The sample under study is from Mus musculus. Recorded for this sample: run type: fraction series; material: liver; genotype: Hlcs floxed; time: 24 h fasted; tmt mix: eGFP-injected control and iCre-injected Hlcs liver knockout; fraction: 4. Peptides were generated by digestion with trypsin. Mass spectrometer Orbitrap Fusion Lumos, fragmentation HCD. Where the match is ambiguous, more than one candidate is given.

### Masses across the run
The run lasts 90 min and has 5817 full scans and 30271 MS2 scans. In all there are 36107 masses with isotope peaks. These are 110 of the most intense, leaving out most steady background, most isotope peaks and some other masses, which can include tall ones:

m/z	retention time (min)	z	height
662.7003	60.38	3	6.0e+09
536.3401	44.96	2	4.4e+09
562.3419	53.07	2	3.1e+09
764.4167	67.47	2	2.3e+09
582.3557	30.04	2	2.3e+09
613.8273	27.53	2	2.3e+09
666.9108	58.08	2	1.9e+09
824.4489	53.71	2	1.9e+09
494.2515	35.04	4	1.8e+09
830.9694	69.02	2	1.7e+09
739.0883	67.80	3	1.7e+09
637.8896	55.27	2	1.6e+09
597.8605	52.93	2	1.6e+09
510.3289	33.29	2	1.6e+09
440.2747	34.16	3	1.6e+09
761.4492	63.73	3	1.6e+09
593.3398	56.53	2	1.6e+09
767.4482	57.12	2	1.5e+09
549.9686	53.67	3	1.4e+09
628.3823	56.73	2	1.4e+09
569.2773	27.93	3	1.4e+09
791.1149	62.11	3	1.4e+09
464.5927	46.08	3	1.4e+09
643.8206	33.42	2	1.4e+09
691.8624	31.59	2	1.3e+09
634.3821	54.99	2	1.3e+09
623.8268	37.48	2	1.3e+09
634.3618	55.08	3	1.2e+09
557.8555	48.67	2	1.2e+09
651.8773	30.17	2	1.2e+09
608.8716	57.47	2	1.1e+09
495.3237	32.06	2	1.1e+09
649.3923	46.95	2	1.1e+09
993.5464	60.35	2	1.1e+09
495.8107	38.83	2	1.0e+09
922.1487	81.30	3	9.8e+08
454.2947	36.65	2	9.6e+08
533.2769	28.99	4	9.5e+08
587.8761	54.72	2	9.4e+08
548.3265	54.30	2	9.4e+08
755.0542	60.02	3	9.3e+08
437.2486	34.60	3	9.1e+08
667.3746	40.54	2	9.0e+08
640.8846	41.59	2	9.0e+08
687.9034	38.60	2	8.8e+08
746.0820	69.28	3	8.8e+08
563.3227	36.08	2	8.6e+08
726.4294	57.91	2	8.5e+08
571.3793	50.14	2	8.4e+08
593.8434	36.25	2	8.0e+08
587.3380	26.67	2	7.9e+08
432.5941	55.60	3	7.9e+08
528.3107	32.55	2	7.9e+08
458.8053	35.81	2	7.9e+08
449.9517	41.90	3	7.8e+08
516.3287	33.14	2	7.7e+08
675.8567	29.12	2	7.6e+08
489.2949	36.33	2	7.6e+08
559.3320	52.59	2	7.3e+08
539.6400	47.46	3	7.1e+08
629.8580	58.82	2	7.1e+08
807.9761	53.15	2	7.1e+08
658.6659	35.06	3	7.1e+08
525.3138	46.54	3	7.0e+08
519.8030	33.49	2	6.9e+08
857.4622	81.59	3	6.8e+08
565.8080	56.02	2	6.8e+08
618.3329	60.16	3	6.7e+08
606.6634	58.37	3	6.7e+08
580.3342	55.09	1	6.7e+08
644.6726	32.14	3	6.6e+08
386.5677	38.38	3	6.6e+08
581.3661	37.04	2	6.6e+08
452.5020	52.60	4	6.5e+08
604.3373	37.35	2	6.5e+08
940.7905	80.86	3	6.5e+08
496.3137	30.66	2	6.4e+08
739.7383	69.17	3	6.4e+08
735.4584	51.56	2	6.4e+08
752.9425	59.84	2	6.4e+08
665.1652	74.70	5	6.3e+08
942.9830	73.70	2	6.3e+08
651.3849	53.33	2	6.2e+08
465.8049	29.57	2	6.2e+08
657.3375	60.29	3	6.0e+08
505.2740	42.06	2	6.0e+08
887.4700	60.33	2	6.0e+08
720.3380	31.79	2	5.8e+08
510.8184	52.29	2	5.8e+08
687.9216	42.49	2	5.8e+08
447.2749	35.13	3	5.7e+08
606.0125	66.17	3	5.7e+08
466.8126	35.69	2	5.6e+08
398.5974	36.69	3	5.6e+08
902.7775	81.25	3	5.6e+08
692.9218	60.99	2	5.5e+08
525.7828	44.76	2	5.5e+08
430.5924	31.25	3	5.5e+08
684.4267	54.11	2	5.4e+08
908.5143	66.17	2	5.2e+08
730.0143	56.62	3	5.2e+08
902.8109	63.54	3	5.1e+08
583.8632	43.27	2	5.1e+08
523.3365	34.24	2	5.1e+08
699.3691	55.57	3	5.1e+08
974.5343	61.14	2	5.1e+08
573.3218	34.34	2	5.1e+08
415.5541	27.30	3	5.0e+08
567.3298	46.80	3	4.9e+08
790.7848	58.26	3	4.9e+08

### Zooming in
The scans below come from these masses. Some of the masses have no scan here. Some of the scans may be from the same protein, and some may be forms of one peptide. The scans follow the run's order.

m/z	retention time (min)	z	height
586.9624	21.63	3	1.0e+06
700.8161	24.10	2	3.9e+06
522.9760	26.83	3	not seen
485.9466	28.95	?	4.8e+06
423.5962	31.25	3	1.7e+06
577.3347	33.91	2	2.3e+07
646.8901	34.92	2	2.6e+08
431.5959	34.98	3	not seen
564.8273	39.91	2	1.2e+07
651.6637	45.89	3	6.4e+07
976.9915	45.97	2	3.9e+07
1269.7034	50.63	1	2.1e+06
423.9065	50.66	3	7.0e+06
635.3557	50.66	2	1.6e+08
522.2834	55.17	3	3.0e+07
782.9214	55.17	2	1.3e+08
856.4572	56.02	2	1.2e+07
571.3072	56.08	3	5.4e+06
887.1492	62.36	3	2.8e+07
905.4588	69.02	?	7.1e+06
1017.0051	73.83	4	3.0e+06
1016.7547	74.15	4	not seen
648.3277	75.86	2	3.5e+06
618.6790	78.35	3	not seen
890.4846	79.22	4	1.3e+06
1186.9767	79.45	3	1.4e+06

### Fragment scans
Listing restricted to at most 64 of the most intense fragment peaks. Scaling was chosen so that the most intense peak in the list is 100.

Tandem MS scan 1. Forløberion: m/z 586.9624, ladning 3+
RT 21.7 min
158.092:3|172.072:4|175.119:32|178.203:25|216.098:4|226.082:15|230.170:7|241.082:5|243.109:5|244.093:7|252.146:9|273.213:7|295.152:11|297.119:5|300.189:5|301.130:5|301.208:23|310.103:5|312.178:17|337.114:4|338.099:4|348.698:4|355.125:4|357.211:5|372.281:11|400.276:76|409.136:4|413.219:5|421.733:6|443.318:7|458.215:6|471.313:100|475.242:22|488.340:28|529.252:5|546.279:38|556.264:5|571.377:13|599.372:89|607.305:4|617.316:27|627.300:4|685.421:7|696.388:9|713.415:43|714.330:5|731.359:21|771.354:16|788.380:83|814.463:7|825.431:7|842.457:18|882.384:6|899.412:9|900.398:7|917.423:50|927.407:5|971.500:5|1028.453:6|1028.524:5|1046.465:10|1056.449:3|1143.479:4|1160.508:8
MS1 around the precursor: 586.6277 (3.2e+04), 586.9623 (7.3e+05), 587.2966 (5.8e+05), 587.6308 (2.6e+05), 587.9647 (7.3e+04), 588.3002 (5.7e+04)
Best hit: (+229.16)-AVAQNEEGNAAYHR - 0.99
Protein: Enoyl-CoA hydratase domain-containing protein 2, mitochondrial (Echdc2, Q3TLP5)
Ion assignments: 471.313 is b3; 599.372 is b4; 788.380 is y7; 400.276 is b2; 917.423 is y8; 713.415 is b5; 546.279 is y4; 175.119 is y1; 617.316 is y5; 301.208 is b1; 475.242 is y3; 731.359 is y6; 842.457 is b6; 312.178 is y2; 771.354 is y7-NH3; 226.082 is int. NE-H2O; 571.377 is a4; 295.152 is y2-NH3; 372.281 is a2; 1046.465 is y9; 899.412 is y8-H2O; 696.388 is b5-NH3; 1160.508 is y10; 443.318 is a3; 244.093 is int. NE; 825.431 is b6-NH3; 900.398 is y8-NH3; 230.170 is whole tag; 685.421 is a5; 814.463 is a6; 273.213 is a1; 1028.453 is y9-H2O; 458.215 is y3-NH3; 529.252 is y4-NH3; 971.500 is b7; 1028.524 is b8; 714.330 is y6-NH3; 243.109 is int. QN; 301.130 is int. YH; 172.072 is int. GN; 216.098 is int. NE-CO; 1143.479 is y10-NH3; 158.092 is y1-NH3

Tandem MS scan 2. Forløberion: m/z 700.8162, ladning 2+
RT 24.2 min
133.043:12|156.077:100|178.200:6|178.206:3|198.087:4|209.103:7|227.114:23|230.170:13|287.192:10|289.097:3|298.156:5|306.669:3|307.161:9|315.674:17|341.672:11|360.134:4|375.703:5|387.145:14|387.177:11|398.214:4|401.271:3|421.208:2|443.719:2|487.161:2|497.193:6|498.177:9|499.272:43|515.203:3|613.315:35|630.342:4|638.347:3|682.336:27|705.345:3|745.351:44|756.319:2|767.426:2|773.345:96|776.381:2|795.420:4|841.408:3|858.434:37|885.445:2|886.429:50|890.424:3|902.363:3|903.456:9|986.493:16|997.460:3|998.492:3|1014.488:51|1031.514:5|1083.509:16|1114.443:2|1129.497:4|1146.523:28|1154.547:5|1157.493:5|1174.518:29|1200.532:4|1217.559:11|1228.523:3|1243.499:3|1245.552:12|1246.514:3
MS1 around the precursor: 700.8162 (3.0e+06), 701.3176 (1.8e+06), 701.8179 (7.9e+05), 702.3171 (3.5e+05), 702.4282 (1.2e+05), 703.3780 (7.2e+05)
Best hit: (+229.16)-GPDNC(+57.02)IQC(+57.02)AH - 0.99
Protein: Epidermal growth factor receptor (Egfr, Q01279)
Ion assignments: 156.077 is y1; 773.345 is b5; 1014.488 is b7; 886.429 is b6; 745.351 is a5; 499.272 is b3; 858.434 is a6; 613.315 is b4; 1174.518 is b8; 1146.523 is a8; 227.114 is y2; 986.493 is a7; 387.145 is y3; 230.170 is whole tag; 133.043 is C(cam) immonium; 1245.552 is b9; 1217.559 is a9; 287.192 is b1; 498.177 is y4-NH3; 209.103 is y2-H2O; 497.193 is y4-H2O; 1157.493 is b8-NH3; 360.134 is int. QC(+57.02)A; 515.203 is y4; 902.363 is y7; 289.097 is int. QC(+57.02); 997.460 is b7-NH3; 1228.523 is b9-NH3; 756.319 is b5-NH3; 487.161 is int. PDNC(+57.02); 1114.443 is y9

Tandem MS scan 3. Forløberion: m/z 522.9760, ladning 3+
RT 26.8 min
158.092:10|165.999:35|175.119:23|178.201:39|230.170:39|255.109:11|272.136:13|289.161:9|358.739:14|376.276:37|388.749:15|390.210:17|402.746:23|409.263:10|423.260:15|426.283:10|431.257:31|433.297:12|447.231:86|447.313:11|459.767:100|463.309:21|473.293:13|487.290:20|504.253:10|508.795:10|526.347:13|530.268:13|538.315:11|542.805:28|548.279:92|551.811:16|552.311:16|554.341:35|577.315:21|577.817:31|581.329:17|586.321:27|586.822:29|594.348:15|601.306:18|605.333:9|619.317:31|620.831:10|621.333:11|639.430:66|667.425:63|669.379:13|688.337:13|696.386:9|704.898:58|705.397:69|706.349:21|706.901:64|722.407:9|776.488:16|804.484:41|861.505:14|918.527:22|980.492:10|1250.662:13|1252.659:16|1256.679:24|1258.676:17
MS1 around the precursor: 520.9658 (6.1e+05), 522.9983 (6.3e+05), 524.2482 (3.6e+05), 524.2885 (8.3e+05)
Best hit: (+229.16)-K(+229.16)EEQMSK(+229.16) - 0.90
Protein: Acyl-coenzyme A thioesterase THEM4 (Them4, Q3UUI3)
Ion assignments: 230.170 is whole tag; 376.276 is y1; 463.309 is y2; 487.290 is b4²⁺; 594.348 is y3; 423.260 is b3²⁺; 358.739 is b2²⁺; 980.492 is y6; 722.407 is y4; 289.161 is y3-NH3²⁺

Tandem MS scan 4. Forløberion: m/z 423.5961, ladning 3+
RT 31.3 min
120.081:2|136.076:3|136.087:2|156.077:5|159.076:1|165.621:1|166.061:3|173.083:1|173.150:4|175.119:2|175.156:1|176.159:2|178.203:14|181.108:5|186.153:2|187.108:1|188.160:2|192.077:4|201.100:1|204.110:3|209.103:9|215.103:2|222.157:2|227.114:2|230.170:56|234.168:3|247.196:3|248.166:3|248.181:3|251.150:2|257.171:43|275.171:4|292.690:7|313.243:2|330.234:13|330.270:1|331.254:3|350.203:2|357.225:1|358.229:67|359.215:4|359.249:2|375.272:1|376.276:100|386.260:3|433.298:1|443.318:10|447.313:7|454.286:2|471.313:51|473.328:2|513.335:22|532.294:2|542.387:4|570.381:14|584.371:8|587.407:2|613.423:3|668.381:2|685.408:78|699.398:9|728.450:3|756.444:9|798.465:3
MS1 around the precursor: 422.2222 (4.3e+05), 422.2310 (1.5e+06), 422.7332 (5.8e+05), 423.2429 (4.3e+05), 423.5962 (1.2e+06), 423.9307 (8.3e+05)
Best hit: (+229.16)-QLVDAHK(+229.16) - 0.99
Protein: Ankycorbin (Rai14, Q9EP71)
Ion assignments: 376.276 is y1; 685.408 is b4; 358.229 is b1; 230.170 is whole tag; 471.313 is b2; 257.171 is y2²⁺; 513.335 is y2; 570.381 is b3; 330.234 is a1; 443.318 is a2; 756.444 is b5; 699.398 is y4; 209.103 is int. AH; 584.371 is y3; 292.690 is y3²⁺; 181.108 is int. AH-CO; 542.387 is a3; 728.450 is a5; 798.465 is y5; 215.103 is int. VD; 668.381 is b4-NH3; 359.249 is y1-NH3; 454.286 is b2-NH3; 350.203 is y4²⁺; 187.108 is int. VD-CO

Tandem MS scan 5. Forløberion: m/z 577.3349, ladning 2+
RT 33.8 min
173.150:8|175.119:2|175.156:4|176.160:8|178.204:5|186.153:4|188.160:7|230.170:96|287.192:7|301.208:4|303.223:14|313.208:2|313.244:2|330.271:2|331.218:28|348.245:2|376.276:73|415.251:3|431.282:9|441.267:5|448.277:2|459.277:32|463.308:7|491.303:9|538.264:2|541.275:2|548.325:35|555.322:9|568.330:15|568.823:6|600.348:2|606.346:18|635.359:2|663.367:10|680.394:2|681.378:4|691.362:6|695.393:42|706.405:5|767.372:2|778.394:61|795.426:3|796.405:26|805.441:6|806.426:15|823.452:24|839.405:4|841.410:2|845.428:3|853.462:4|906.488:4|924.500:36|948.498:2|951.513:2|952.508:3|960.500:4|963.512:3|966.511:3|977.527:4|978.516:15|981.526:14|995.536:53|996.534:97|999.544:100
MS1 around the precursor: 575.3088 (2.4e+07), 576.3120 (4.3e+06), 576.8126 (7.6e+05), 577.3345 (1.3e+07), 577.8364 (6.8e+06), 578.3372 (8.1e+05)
Best hit: (+229.16)-AFAGDSK(+229.16) - 0.60
Protein: Exosome complex component 10 (Exosc10, P56960), if the peptide is right
Ion assignments: 230.170 is whole tag; 376.276 is y1; 778.394 is b6; 568.330 is precursor-H2O²⁺; 663.367 is a5; 463.308 is y2; 568.823 is precursor-NH3²⁺; 691.362 is b5; 301.208 is b1; 853.462 is y6; 448.277 is b2; 635.359 is y4

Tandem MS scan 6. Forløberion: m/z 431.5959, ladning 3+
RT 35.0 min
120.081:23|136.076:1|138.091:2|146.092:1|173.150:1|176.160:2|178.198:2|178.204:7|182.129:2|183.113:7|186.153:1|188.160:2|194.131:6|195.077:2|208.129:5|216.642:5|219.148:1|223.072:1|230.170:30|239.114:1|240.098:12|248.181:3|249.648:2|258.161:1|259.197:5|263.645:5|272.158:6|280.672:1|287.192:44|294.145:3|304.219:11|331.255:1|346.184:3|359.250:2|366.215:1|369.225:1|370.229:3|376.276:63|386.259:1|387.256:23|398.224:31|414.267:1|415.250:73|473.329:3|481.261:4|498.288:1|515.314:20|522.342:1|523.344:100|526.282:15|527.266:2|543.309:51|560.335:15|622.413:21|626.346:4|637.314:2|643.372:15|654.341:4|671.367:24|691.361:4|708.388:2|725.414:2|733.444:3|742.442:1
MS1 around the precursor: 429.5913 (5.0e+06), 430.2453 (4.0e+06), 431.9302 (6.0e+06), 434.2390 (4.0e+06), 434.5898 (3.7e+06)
Best hit: (+229.16)-GQQQVFK(+229.16) - 0.99
Protein: Trifunctional enzyme subunit alpha, mitochondrial (Hadha, Q8BMS1)
Ion assignments: 523.344 is y2; 415.250 is b2; 376.276 is y1; 543.309 is b3; 287.192 is b1; 398.224 is b2-NH3; 230.170 is whole tag; 671.367 is b4; 120.081 is F immonium; 387.256 is a2; 622.413 is y3; 515.314 is a3; 643.372 is a4; 526.282 is b3-NH3; 259.197 is a1; 654.341 is b4-NH3; 733.444 is y4-NH3; 359.250 is y1-NH3

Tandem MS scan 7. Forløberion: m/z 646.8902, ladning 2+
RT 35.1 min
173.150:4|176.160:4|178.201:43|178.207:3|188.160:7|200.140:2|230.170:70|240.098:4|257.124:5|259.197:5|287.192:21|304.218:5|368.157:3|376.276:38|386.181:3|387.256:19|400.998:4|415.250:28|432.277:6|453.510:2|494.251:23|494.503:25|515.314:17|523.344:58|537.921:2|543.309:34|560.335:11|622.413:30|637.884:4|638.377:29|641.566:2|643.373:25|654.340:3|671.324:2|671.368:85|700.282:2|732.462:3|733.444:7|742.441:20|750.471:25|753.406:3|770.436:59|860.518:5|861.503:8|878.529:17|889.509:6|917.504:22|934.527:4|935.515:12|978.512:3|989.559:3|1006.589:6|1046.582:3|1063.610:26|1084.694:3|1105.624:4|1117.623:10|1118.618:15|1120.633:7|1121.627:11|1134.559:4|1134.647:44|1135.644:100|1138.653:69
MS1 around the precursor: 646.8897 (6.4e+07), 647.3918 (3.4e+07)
Same neutral mass as scan 6, in a different charge state and at about the same time. The peaks in common include scan 6's b1, b2, b3, b4, y1, y2 and y3.
Best hit: (+229.16)-GQQQVFK(+229.16) - 0.99
Protein: Trifunctional enzyme subunit alpha, mitochondrial (Hadha, Q8BMS1)
Ion assignments: 671.368 is b4; 230.170 is whole tag; 770.436 is b5; 523.344 is y2; 376.276 is y1; 543.309 is b3; 622.413 is y3; 638.377 is precursor-NH3²⁺; 415.250 is b2; 750.471 is y4; 643.373 is a4; 917.504 is b6; 287.192 is b1; 742.441 is a5; 387.256 is a2; 878.529 is y5; 515.314 is a3; 861.503 is y5-NH3; 733.444 is y4-NH3; 889.509 is a6; 1006.589 is y6; 257.124 is int. QQ; 259.197 is a1; 637.884 is precursor-H2O²⁺; 732.462 is y4-H2O; 989.559 is y6-NH3; 654.340 is b4-NH3; 753.406 is b5-NH3

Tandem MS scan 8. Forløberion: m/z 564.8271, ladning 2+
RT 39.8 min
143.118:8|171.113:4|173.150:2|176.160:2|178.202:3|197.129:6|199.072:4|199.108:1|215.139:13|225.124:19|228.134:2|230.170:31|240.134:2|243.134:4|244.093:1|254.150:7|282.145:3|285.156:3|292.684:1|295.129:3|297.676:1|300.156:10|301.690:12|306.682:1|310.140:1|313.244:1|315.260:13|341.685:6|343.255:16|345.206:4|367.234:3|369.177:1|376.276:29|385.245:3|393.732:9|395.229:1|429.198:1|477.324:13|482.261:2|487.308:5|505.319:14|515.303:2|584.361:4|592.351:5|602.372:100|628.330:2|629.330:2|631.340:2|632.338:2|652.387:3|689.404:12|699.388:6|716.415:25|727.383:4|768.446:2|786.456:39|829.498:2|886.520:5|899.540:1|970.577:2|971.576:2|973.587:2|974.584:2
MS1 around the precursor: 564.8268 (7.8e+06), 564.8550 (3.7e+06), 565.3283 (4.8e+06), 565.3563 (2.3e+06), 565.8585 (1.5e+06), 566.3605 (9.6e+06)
Best hit: ELGLNPEK(+229.16) - 0.99
Protein: Acetyl-CoA acetyltransferase, cytosolic (Acat2, Q8CAY6)
Ion assignments: 602.372 is y3; 230.170 is whole tag; 376.276 is y1; 716.415 is y4; 225.124 is b2-H2O; 505.319 is y2; 215.139 is a2; 300.156 is b3; 143.118 is int. LG-CO; 699.388 is y4-NH3; 886.520 is y6; 487.308 is y2-H2O; 243.134 is b2; 171.113 is int. LG; 584.361 is y3-H2O; 285.156 is int. GLN; 282.145 is b3-H2O; 228.134 is int. LN; 829.498 is y5; 395.229 is b4-H2O

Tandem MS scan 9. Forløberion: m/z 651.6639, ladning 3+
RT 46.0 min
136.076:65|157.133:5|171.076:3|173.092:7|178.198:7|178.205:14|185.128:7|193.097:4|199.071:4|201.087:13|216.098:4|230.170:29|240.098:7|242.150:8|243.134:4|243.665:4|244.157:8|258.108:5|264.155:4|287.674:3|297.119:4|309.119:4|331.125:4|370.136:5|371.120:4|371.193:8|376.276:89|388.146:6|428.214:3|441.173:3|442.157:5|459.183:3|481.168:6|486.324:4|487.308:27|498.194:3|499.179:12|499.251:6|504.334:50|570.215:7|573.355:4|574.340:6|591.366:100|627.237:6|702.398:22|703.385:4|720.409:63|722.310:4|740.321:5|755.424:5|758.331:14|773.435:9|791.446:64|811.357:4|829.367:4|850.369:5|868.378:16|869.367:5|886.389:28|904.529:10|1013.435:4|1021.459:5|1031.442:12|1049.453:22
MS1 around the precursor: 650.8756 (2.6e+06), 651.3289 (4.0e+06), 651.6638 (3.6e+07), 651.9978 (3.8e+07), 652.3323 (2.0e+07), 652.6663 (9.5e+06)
Best hit: AGLEQGSDAGYLAESQK(+229.16) - 0.99
Protein: Trifunctional enzyme subunit alpha, mitochondrial (Hadha, Q8BMS1)
Ion assignments: 591.366 is y3; 376.276 is y1; 136.076 is Y immonium; 791.446 is y5; 720.409 is y4; 504.334 is y2; 230.170 is whole tag; 886.389 is b10; 487.308 is y2-NH3; 1049.453 is b11; 702.398 is y4-H2O; 868.378 is b10-H2O; 758.331 is b8; 201.087 is int. AE; 1031.442 is b11-H2O; 904.529 is y6; 773.435 is y5-H2O; 371.193 is b4; 244.157 is y2-NH3²⁺; 242.150 is b3; 240.098 is int. EQ-H2O; 173.092 is int. AE-CO; 185.128 is int. LA; 499.251 is b5; 574.340 is y3-NH3; 388.146 is int. QGSD; 258.108 is int. EQ; 1021.459 is a11; 740.321 is b8-H2O; 157.133 is int. LA-CO; 869.367 is b10-NH3; 243.134 is int. LE; 331.125 is int. GSDA; 216.098 is int. SQ; 486.324 is y2-H2O; 829.367 is b9; 573.355 is y3-H2O; 703.385 is y4-NH3; 811.357 is b9-H2O; 428.214 is int. GLEQ; 287.674 is y3-NH3²⁺

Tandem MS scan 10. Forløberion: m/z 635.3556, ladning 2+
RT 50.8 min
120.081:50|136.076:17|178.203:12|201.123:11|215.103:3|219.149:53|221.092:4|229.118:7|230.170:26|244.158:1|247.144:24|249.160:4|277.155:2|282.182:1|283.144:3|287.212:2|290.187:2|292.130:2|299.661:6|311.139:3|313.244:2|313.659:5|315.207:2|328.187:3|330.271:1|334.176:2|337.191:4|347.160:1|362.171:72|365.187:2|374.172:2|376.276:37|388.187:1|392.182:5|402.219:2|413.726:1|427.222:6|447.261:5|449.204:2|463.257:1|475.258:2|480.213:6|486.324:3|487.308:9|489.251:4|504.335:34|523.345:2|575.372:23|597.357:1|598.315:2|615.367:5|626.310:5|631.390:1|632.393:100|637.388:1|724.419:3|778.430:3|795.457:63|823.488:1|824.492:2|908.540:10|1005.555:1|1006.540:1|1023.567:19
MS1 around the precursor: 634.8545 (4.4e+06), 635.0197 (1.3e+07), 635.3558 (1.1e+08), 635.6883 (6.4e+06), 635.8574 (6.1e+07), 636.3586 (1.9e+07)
Best hit: FVDLYGAQK(+229.16) - 0.99
Protein: Trifunctional enzyme subunit alpha, mitochondrial (Hadha, Q8BMS1)
Ion assignments: 632.393 is y4; 362.171 is b3; 795.457 is y5; 219.149 is a2; 120.081 is F immonium; 376.276 is y1; 504.335 is y2; 230.170 is whole tag; 247.144 is b2; 575.372 is y3; 1023.567 is y7; 136.076 is Y immonium; 201.123 is int. DL-CO; 908.540 is y6; 487.308 is y2-NH3; 229.118 is int. DL; 615.367 is y4-NH3; 392.182 is int. DLY; 447.261 is a4; 221.092 is int. YG; 249.160 is int. LY-CO; 486.324 is y2-H2O; 328.187 is int. VDL; 215.103 is int. VD; 778.430 is y5-NH3; 277.155 is int. LY; 292.130 is int. YGA; 449.204 is int. DLYG; 475.258 is b4; 334.176 is a3; 1005.555 is y7-H2O; 1006.540 is y7-NH3

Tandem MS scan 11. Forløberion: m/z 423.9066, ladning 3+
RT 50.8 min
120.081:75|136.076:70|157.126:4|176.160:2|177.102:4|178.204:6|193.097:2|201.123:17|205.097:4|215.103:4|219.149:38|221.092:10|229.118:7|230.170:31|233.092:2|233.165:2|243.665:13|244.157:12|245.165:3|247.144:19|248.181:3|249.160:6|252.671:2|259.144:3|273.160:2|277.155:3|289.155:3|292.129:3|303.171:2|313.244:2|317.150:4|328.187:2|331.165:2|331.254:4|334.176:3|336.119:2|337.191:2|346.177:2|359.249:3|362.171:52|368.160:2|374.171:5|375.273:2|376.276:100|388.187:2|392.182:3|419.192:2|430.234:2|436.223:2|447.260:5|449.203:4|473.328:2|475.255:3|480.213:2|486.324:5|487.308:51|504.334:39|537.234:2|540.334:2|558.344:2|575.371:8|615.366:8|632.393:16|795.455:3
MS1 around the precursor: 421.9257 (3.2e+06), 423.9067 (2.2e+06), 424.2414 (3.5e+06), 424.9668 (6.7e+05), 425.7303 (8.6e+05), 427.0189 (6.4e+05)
Same neutral mass as scan 10, in a different charge state and at about the same time. The peaks in common include scan 10's b2, b3, b4, y1, y2, y3, y4 and y5.
Best hit: FVDLYGAQK(+229.16) - 0.99
Protein: Trifunctional enzyme subunit alpha, mitochondrial (Hadha, Q8BMS1)
Ion assignments: 376.276 is y1; 120.081 is F immonium; 136.076 is Y immonium; 362.171 is b3; 487.308 is y2-NH3; 504.334 is y2; 219.149 is a2; 230.170 is whole tag; 247.144 is b2; 201.123 is int. DL-CO; 632.393 is y4; 244.157 is y2-NH3²⁺; 221.092 is int. YG; 575.371 is y3; 615.366 is y4-NH3; 229.118 is int. DL; 249.160 is int. LY-CO; 447.260 is a4; 486.324 is y2-H2O; 449.203 is int. DLYG; 215.103 is int. VD; 359.249 is y1-NH3; 475.255 is b4; 277.155 is int. LY; 334.176 is a3; 292.129 is int. YGA; 392.182 is int. DLY; 795.455 is y5; 193.097 is int. YG-CO; 328.187 is int. VDL; 558.344 is y3-NH3; 252.671 is y2²⁺

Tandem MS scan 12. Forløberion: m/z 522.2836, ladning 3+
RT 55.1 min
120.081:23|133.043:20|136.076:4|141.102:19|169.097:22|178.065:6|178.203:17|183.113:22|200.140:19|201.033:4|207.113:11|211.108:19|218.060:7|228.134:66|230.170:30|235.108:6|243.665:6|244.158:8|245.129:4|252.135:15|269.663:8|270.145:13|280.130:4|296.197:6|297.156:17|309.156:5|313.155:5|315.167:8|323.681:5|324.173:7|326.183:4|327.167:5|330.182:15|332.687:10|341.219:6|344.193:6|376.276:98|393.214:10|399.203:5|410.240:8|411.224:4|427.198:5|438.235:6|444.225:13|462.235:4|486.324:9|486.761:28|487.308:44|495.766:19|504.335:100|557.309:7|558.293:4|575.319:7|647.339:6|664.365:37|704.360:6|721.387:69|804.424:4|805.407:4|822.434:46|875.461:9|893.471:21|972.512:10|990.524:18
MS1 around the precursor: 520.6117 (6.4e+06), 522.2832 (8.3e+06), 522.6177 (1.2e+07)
Best hit: LNISFPATGC(+57.02)QK(+229.16) - 0.99
Protein: Small ribosomal subunit protein eS6 (Rps6, P62754)
Ion assignments: 504.335 is y2; 376.276 is y1; 721.387 is y4; 228.134 is b2; 822.434 is y5; 487.308 is y2-NH3; 664.365 is y3; 230.170 is whole tag; 486.761 is y7-H2O²⁺; 120.081 is F immonium; 169.097 is int. PA; 893.471 is y6; 133.043 is C(cam) immonium; 211.108 is b2-NH3; 200.140 is a2; 495.766 is y7²⁺; 141.102 is int. PA-CO; 990.524 is y7; 297.156 is int. NIS-H2O; 252.135 is int. PAT-H2O; 270.145 is int. PAT; 207.113 is int. SF-CO; 332.687 is y3²⁺; 972.512 is y7-H2O; 486.324 is y2-H2O; 875.461 is y6-H2O; 315.167 is int. NIS; 244.158 is y2-NH3²⁺; 410.240 is b4-H2O; 218.060 is int. GC(+57.02); 575.319 is b5; 324.173 is y3-NH3²⁺; 557.309 is b5-H2O; 341.219 is b3; 235.108 is int. SF; 704.360 is y4-NH3; 438.235 is y6-H2O²⁺; 647.339 is y3-NH3; 327.167 is int. PATG; 245.129 is int. FP; 805.407 is y5-NH3; 804.424 is y5-H2O; 411.224 is b4-NH3; 462.235 is int. NISF; 558.293 is b5-NH3

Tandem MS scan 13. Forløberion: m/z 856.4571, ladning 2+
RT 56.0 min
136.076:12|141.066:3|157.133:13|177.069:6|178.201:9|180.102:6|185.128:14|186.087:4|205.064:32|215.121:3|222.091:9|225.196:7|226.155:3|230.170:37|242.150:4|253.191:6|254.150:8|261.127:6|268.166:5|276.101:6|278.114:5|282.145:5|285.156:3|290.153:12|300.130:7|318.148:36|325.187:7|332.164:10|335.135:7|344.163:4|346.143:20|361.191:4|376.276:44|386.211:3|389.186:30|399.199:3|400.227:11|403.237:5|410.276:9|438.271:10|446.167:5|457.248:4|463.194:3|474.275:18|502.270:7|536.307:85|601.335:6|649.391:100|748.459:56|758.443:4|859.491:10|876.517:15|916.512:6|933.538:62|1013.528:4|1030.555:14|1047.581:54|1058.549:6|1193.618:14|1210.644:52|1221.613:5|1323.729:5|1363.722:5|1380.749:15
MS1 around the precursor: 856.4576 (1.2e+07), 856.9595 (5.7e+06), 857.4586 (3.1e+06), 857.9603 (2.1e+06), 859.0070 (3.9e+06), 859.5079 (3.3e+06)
Best hit: ALM(+15.99)GLYNGQVLC(+57.02)K(+229.16) - 0.99
Protein: Trifunctional enzyme subunit alpha, mitochondrial (Hadha, Q8BMS1)
Ion assignments: 649.391 is y3; 536.307 is y2; 933.538 is y6; 748.459 is y4; 1047.581 is y7; 1210.644 is y8; 376.276 is y1; 230.170 is whole tag; 318.148 is int. LM(+15.99)G; 205.064 is int. M(+15.99)G; 389.186 is b4; 474.275 is a5; 876.517 is y5; 1380.749 is y10; 1193.618 is y8-NH3; 1030.555 is y7-NH3; 185.128 is b2; 157.133 is a2; 136.076 is Y immonium; 859.491 is y5-NH3; 332.164 is b3; 438.271 is b5-CH4SO; 502.270 is b5; 325.187 is b4-CH4SO; 300.130 is int. NGQ; 335.135 is int. YNG; 916.512 is y6-NH3; 177.069 is int. M(+15.99)G-CO; 601.335 is b6-CH4SO; 261.127 is int. LM(+15.99); 1363.722 is y10-NH3; 278.114 is int. YN; 268.166 is b3-CH4SO; 1323.729 is y9; 361.191 is a4; 186.087 is int. GQ; 399.199 is int. NGQV; 285.156 is int. GQV; 463.194 is int. YNGQ

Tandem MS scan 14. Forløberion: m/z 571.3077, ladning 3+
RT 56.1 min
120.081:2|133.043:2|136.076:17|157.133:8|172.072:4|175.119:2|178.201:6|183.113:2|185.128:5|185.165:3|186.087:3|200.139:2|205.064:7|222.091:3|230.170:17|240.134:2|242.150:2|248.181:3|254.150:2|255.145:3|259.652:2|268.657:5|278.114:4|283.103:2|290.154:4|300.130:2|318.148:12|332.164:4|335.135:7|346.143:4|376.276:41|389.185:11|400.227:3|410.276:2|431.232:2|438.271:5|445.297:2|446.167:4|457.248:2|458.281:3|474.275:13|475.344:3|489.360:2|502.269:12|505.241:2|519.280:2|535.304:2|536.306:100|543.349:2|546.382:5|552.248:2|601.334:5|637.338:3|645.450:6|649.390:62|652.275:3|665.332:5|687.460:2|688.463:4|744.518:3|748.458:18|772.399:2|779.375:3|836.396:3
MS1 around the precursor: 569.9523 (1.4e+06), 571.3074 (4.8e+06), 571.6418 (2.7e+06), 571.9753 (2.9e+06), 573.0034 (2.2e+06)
Same neutral mass as scan 13, in a different charge state and at about the same time. Recurring here: scan 13's b2, b3, b4, b5, y1, y2, y3 and y4.
Best hit: ALM(+15.99)GLYNGQVLC(+57.02)K(+229.16) - 0.99
Protein: Trifunctional enzyme subunit alpha, mitochondrial (Hadha, Q8BMS1)
Ion assignments: 536.306 is y2; 649.390 is y3; 376.276 is y1; 748.458 is y4; 230.170 is whole tag; 136.076 is Y immonium; 474.275 is a5; 318.148 is int. LM(+15.99)G; 502.269 is b5; 389.185 is b4; 157.133 is a2; 335.135 is int. YNG; 205.064 is int. M(+15.99)G; 601.334 is b6-CH4SO; 185.128 is b2; 665.332 is b6; 438.271 is b5-CH4SO; 268.657 is y2²⁺; 172.072 is int. NG; 332.164 is b3; 278.114 is int. YN; 186.087 is int. GQ; 637.338 is a6; 836.396 is b8; 779.375 is b7; 300.130 is int. NGQ; 431.232 is int. LM(+15.99)GL; 133.043 is C(cam) immonium; 519.280 is y2-NH3; 772.399 is b8-CH4SO

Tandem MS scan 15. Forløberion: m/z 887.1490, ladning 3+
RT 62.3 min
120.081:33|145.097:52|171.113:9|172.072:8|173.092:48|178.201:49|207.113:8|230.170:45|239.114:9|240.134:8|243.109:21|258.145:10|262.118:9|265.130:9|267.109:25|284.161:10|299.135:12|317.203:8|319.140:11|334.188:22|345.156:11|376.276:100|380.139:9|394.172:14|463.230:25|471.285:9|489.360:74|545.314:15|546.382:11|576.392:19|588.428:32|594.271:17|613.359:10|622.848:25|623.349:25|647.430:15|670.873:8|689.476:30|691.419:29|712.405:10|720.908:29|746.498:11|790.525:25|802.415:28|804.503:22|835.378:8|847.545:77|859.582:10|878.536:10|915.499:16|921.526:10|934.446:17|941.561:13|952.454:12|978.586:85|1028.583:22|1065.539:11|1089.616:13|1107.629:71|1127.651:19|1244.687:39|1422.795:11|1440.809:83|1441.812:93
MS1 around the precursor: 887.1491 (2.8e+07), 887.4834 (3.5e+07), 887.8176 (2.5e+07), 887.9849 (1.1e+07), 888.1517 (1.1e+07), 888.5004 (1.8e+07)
Best hit: TAIGSFNGALSTVPVHEMGTTVIK(+229.16) - 0.90
Protein: Acetyl-CoA acetyltransferase, cytosolic (Acat2, Q8CAY6)
Ion assignments: 376.276 is y1; 1441.812 is y11+i; 978.586 is y7; 1440.809 is y11; 847.545 is y6; 489.360 is y2; 1107.629 is y8; 145.097 is a2; 173.092 is b2; 230.170 is whole tag; 1244.687 is y9; 120.081 is F immonium; 588.428 is y3; 689.476 is y4; 720.908 is y11²⁺; 623.349 is y9²⁺+i; 622.848 is y9²⁺; 267.109 is int. HE; 790.525 is y5; 463.230 is int. PVHE; 334.188 is int. PVH; 243.109 is int. NGA; 594.271 is int. PVHEM; 545.314 is y8-H2O²⁺; 1089.616 is y8-H2O; 1422.795 is y11-H2O; 319.140 is int. FNG; 258.145 is int. IGS; 262.118 is int. FN; 239.114 is int. HE-CO; 171.113 is int. IG; 240.134 is int. IGS-H2O; 172.072 is int. NG

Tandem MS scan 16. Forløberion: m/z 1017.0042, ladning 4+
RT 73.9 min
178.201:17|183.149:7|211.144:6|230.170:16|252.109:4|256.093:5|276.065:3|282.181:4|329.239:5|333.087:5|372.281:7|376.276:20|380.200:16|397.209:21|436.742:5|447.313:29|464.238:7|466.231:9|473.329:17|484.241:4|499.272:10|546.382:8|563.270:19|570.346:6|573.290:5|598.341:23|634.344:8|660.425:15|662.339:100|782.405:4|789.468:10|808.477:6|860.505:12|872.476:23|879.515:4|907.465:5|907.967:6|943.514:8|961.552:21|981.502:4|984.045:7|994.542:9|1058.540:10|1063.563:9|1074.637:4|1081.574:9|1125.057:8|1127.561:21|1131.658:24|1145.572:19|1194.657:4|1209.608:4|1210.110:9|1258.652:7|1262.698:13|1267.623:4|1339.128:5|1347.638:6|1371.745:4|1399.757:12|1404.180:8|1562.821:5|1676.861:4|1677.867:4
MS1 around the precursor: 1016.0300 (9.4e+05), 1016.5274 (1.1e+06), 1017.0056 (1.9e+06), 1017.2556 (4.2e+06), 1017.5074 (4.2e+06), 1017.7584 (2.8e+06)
Best hit: (+229.16)-M(+15.99)GEVPLADSILC(+57.02)DGLTDAFHNYHMGITAENVAK(+229.16) via the M+1 peak - 0.45; else (+229.16)-M(+15.99)GEVPLADSILC(+57.02)DGLTDAFHN(+0.98)YHMGITAENVAK(+229.16) - 0.30
Deamidation and a 13C precursor both add about 1 Da.
Protein: Acetyl-CoA acetyltransferase, cytosolic (Acat2, Q8CAY6), if the peptide is right
Ion assignments (best match): 662.339 is b4; 447.313 is y2; 1131.658 is y9; 872.476 is b6; 598.341 is b4-CH4SO; 397.209 is int. PLAD; 961.552 is y7; 1127.561 is b9-H2O; 376.276 is y1; 563.270 is b3; 1145.572 is b9; 230.170 is whole tag; 660.425 is y4; 1262.698 is y10; 1399.757 is y11; 860.505 is y6; 1058.540 is b8; 499.272 is b3-CH4SO; 789.468 is y5; 1210.110 is y20²⁺+i; 994.542 is b8-CH4SO; 1081.574 is b9-CH4SO; 546.382 is y3; 943.514 is b7; 634.344 is a4; 1258.652 is b10; 183.149 is int. PL-CO; 808.477 is b6-CH4SO; 907.967 is y14²⁺+i; 211.144 is int. PL; 1562.821 is y12; 333.087 is int. C(+57.02)DG; 907.465 is y14²⁺; 1677.867 is y13+i; 1194.657 is b10-CH4SO; 1074.637 is y8; 282.181 is int. PLA; 879.515 is b7-CH4SO; 484.241 is int. PLADS; 252.109 is int. HN; 1676.861 is y13; 1371.745 is b11; 1209.608 is y20²⁺; 276.065 is int. C(+57.02)D

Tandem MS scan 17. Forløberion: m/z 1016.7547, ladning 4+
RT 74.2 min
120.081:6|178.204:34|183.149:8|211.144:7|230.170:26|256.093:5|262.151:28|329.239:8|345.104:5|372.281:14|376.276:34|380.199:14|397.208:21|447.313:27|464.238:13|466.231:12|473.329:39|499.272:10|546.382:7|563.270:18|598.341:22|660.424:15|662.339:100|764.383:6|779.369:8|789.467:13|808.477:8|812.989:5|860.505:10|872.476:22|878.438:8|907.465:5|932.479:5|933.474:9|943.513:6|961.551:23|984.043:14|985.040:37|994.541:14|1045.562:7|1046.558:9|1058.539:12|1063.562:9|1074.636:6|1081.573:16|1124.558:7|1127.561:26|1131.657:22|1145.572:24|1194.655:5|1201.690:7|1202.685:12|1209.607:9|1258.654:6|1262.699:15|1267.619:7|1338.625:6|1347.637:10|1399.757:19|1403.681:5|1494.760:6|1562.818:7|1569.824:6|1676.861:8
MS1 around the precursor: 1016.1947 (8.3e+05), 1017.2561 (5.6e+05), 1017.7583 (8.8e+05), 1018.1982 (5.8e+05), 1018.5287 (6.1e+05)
Best hit: (+229.16)-M(+15.99)GEVPLADSILC(+57.02)DGLTDAFHNYHMGITAENVAK(+229.16) - 0.99
Protein: Acetyl-CoA acetyltransferase, cytosolic (Acat2, Q8CAY6)
Ion assignments: 662.339 is b4; 376.276 is y1; 447.313 is y2; 230.170 is whole tag; 1127.561 is b9-H2O; 1145.572 is b9; 961.551 is y7; 872.476 is b6; 598.341 is b4-CH4SO; 1131.657 is y9; 397.208 is int. PLAD; 1399.757 is y11; 563.270 is b3; 1081.573 is b9-CH4SO; 660.424 is y4; 1262.699 is y10; 994.541 is b8-CH4SO; 789.467 is y5; 1058.539 is b8; 860.505 is y6; 499.272 is b3-CH4SO; 1209.607 is y20²⁺; 808.477 is b6-CH4SO; 183.149 is int. PL-CO; 1676.861 is y13; 211.144 is int. PL; 1562.818 is y12; 1124.558 is y18²⁺; 546.382 is y3; 1258.654 is b10; 120.081 is F immonium; 943.513 is b7; 1338.625 is y22-NH3²⁺; 1074.636 is y8; 1194.655 is b10-CH4SO; 907.465 is y14²⁺; 1403.681 is y23²⁺

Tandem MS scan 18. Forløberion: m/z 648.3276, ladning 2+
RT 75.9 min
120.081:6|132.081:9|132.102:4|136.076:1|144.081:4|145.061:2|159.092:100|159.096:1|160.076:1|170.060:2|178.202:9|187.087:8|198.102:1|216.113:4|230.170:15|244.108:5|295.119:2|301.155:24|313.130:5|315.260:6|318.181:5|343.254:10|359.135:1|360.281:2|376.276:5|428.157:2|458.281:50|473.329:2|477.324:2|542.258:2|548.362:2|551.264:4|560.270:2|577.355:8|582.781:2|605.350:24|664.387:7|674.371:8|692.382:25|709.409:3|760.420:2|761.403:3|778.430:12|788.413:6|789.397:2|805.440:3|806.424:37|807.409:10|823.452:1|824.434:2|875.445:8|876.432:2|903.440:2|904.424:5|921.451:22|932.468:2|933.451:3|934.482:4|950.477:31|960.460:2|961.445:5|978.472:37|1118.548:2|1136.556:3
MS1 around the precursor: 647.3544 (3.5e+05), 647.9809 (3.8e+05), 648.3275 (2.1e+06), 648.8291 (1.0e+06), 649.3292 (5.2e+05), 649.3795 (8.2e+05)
Best hit: (+229.16)-LDFSNN(+0.98)GWL - 0.98
Protein: 4-hydroxy-2-oxoglutarate aldolase, mitochondrial (Hoga1, Q9DCU9)
Ion assignments: 159.092 is W immonium; 458.281 is b2; 806.424 is b5; 978.472 is b7; 950.477 is a7; 692.382 is b4; 605.350 is b3; 921.451 is b6; 230.170 is whole tag; 778.430 is a5; 343.254 is b1; 577.355 is a3; 674.371 is b4-H2O; 664.387 is a4; 315.260 is a1; 120.081 is F immonium; 788.413 is b5-H2O; 904.424 is b6-NH3; 244.108 is int. GW; 961.445 is b7-NH3; 318.181 is y2; 132.102 is y1; 216.113 is int. GW-CO; 903.440 is b6-H2O; 960.460 is b7-H2O; 789.397 is b5-NH3; 359.135 is int. N(+0.98)GW

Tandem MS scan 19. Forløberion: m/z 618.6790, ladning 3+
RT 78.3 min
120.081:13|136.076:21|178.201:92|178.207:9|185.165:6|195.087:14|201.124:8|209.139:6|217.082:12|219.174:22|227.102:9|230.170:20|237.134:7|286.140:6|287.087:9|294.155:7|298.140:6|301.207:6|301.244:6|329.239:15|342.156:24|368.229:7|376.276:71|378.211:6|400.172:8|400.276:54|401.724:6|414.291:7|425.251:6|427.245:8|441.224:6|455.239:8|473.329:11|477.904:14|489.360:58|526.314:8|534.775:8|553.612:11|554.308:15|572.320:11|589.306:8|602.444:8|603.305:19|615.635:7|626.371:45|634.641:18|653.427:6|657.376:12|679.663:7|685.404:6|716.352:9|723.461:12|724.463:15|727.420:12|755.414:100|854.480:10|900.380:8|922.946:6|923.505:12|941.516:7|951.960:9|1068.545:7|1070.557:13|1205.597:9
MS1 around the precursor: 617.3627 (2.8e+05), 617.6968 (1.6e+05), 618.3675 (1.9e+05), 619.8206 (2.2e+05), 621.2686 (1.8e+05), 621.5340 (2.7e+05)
Best hit: (+229.16)-VAPEEVSEVIFGHVL - 0.99
Protein: Acetyl-CoA acetyltransferase, cytosolic (Acat2, Q8CAY6)
Ion assignments: 755.414 is b5; 400.276 is b2; 626.371 is b4; 342.156 is int. FGH; 230.170 is whole tag; 329.239 is b1; 1070.557 is b8; 120.081 is F immonium; 923.505 is b7-H2O; 727.420 is a5; 572.320 is y5; 854.480 is b6; 455.239 is int. IFGH; 941.516 is b7; 368.229 is y3; 294.155 is int. GHV; 298.140 is int. APE; 301.244 is a1; 441.224 is int. FGHV; 685.404 is y6; 425.251 is y4

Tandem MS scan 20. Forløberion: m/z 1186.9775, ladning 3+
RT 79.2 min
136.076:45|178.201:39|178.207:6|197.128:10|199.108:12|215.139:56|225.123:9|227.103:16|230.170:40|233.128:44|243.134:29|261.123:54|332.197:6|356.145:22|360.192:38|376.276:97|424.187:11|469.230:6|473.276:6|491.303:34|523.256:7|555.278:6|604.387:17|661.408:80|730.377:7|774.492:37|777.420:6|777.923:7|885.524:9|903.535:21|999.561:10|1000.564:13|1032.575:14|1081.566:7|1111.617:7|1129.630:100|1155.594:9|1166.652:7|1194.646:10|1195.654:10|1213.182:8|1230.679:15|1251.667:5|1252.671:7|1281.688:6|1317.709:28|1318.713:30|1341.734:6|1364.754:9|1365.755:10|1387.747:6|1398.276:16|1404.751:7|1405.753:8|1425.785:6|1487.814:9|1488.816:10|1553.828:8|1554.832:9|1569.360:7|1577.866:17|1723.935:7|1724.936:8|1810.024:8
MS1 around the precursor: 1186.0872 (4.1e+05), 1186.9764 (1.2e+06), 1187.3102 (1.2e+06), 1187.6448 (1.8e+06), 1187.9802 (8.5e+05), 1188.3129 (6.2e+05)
Best hit: EIYPYVIQELRPTLNELGISTPEELGLDK(+229.16) - 0.90
Protein: Cytochrome c oxidase subunit 5A, mitochondrial (Cox5a, P12787)
Ion assignments: 1129.630 is y8; 376.276 is y1; 661.408 is y4; 215.139 is a2; 261.123 is int. YP; 136.076 is Y immonium; 233.128 is int. YP-CO; 230.170 is whole tag; 360.192 is int. PYV; 774.492 is y5; 491.303 is y2; 1318.713 is y10+i; 243.134 is b2; 1317.709 is y10; 356.145 is int. PEE; 903.535 is y6; 604.387 is y3; 227.103 is int. PE; 1230.679 is y9; 1032.575 is y7; 199.108 is int. PT; 424.187 is int. YPY; 1488.816 is y12+i; 225.123 is b2-H2O; 885.524 is y6-H2O; 1487.814 is y12; 1405.753 is b11+i; 523.256 is int. YPYV; 730.377 is int. PYVIQE; 1404.751 is b11; 1111.617 is y8-H2O; 473.276 is int. PYVI; 555.278 is int. PTLNE; 469.230 is int. PEEL

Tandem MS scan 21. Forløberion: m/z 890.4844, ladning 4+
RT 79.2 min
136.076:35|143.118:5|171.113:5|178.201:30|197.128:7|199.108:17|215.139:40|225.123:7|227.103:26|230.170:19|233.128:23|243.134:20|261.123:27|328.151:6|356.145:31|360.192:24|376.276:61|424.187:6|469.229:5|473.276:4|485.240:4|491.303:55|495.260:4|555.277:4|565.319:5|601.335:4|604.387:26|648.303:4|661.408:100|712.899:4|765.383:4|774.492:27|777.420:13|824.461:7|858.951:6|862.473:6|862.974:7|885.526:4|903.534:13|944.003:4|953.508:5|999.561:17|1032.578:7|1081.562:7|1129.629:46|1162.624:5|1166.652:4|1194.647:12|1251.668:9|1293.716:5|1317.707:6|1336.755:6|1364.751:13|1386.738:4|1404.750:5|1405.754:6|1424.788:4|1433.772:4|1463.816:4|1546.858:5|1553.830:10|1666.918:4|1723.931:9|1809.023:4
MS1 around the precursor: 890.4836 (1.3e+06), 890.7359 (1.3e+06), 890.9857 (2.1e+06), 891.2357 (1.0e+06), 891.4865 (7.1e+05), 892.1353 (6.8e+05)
Same neutral mass as scan 20, in a different charge state and at about the same time. The peaks in common include that scan's y2, y3, y4, y5, y6, y7, y8 and y10.
Best hit: EIYPYVIQELRPTLNELGISTPEELGLDK(+229.16) - 0.90
Protein: Cytochrome c oxidase subunit 5A, mitochondrial (Cox5a, P12787)
Ion assignments: 661.408 is y4; 376.276 is y1; 491.303 is y2; 1129.629 is y8; 215.139 is a2; 136.076 is Y immonium; 356.145 is int. PEE; 261.123 is int. YP; 774.492 is y5; 604.387 is y3; 227.103 is int. PE; 360.192 is int. PYV; 233.128 is int. YP-CO; 243.134 is b2; 230.170 is whole tag; 199.108 is int. PT; 903.534 is y6; 1032.578 is y7; 225.123 is b2-H2O; 1317.707 is y10; 1405.754 is b11+i; 328.151 is int. TPE; 424.187 is int. YPY; 1404.750 is b11; 469.229 is int. PEEL; 565.319 is y8²⁺; 143.118 is int. LG-CO; 171.113 is int. LG; 485.240 is b4-H2O; 765.383 is b6; 1386.738 is b11-H2O; 473.276 is int. PYVI; 555.277 is int. PTLNE; 648.303 is b5-H2O; 601.335 is int. PYVIQ; 885.526 is y6-H2O

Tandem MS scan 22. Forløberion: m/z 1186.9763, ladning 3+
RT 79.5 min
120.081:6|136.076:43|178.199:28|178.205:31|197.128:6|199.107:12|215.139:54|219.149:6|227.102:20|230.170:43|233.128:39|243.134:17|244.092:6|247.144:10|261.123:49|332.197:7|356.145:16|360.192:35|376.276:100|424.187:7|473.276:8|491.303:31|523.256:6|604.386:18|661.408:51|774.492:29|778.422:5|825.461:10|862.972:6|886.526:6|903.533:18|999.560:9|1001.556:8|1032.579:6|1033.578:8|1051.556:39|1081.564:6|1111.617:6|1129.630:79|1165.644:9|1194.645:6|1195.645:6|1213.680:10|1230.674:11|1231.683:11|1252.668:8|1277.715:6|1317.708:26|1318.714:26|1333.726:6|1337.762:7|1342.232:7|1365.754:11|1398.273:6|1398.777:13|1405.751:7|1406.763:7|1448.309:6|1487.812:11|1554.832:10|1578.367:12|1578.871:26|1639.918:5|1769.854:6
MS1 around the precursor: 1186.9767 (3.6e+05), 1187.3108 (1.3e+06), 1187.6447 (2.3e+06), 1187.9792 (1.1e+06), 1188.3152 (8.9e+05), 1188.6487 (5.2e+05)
Same neutral mass as scan 21, in a different charge state and at about the same time. The peaks in common include scan 21's y2, y3, y4, y5, y6, y7, y8 and y10.
Best hit: EIYPYVIQELRPTLNELGISTPEELGLDK(+229.16) - 0.90
Protein: Cytochrome c oxidase subunit 5A, mitochondrial (Cox5a, P12787)
Ion assignments: 376.276 is y1; 1129.630 is y8; 215.139 is a2; 661.408 is y4; 261.123 is int. YP; 136.076 is Y immonium; 230.170 is whole tag; 233.128 is int. YP-CO; 360.192 is int. PYV; 491.303 is y2; 774.492 is y5; 1318.714 is y10+i; 1317.708 is y10; 227.102 is int. PE; 903.533 is y6; 604.386 is y3; 243.134 is b2; 356.145 is int. PEE; 199.107 is int. PT; 1231.683 is y9+i; 1230.674 is y9; 1487.812 is y12; 1033.578 is y7+i; 473.276 is int. PYVI; 424.187 is int. YPY; 1032.579 is y7; 523.256 is int. YPYV; 244.092 is int. NE; 1111.617 is y8-H2O

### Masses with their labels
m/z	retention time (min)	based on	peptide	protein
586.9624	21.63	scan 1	(+229.16)-AVAQNEEGNAAYHR	Echdc2
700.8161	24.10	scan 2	(+229.16)-GPDNC(+57.02)IQC(+57.02)AH	Egfr
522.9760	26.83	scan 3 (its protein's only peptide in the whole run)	(+229.16)-K(+229.16)EEQMSK(+229.16)	Them4 (rests on one peptide)
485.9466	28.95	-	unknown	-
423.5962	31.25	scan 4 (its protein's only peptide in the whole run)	(+229.16)-QLVDAHK(+229.16)	Rai14 (rests on one peptide)
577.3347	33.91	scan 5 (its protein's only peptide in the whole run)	(+229.16)-AFAGDSK(+229.16) (uncertain)	Exosc10, if the peptide is right (rests on one peptide)
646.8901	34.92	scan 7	(+229.16)-GQQQVFK(+229.16)	Hadha
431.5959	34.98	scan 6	(+229.16)-GQQQVFK(+229.16)	Hadha
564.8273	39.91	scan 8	ELGLNPEK(+229.16)	Acat2
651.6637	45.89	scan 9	AGLEQGSDAGYLAESQK(+229.16)	Hadha
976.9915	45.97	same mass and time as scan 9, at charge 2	AGLEQGSDAGYLAESQK(+229.16)	Hadha
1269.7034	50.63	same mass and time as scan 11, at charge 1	FVDLYGAQK(+229.16)	Hadha
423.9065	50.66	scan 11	FVDLYGAQK(+229.16)	Hadha
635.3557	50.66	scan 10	FVDLYGAQK(+229.16)	Hadha
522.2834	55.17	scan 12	LNISFPATGC(+57.02)QK(+229.16)	Rps6
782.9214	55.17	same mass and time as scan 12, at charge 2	LNISFPATGC(+57.02)QK(+229.16)	Rps6
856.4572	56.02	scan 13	ALM(+15.99)GLYNGQVLC(+57.02)K(+229.16)	Hadha
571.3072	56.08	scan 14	ALM(+15.99)GLYNGQVLC(+57.02)K(+229.16)	Hadha
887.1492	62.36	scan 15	TAIGSFNGALSTVPVHEMGTTVIK(+229.16)	Acat2
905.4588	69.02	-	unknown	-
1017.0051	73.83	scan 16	(+229.16)-M(+15.99)GEVPLADSILC(+57.02)DGLTDAFHNYHMGITAENVAK(+229.16) via the M+1 peak (only a guess)	Acat2, if the peptide is right
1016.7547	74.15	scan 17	(+229.16)-M(+15.99)GEVPLADSILC(+57.02)DGLTDAFHNYHMGITAENVAK(+229.16)	Acat2
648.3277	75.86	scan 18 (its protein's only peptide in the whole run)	(+229.16)-LDFSNN(+0.98)GWL	Hoga1 (rests on one peptide)
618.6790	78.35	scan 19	(+229.16)-VAPEEVSEVIFGHVL	Acat2
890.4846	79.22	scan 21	EIYPYVIQELRPTLNELGISTPEELGLDK(+229.16)	Cox5a
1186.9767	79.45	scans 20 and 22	EIYPYVIQELRPTLNELGISTPEELGLDK(+229.16)	Cox5a

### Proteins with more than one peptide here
- Scans 6, 7, 9, 10, 11, 13 and 14: 4 peptides of Trifunctional enzyme subunit alpha, mitochondrial (Hadha, Q8BMS1). These scans cover residues 310-326, 338-350, 400-406 and 720-728 of its 763 residues.
- Scans 8, 15, 17 and 19: 4 peptides of Acetyl-CoA acetyltransferase, cytosolic (Acat2, Q8CAY6). These scans cover residues 16-39, 47-61, 137-169 and 334-341 of its 397 residues. Scan 16 may belong here too.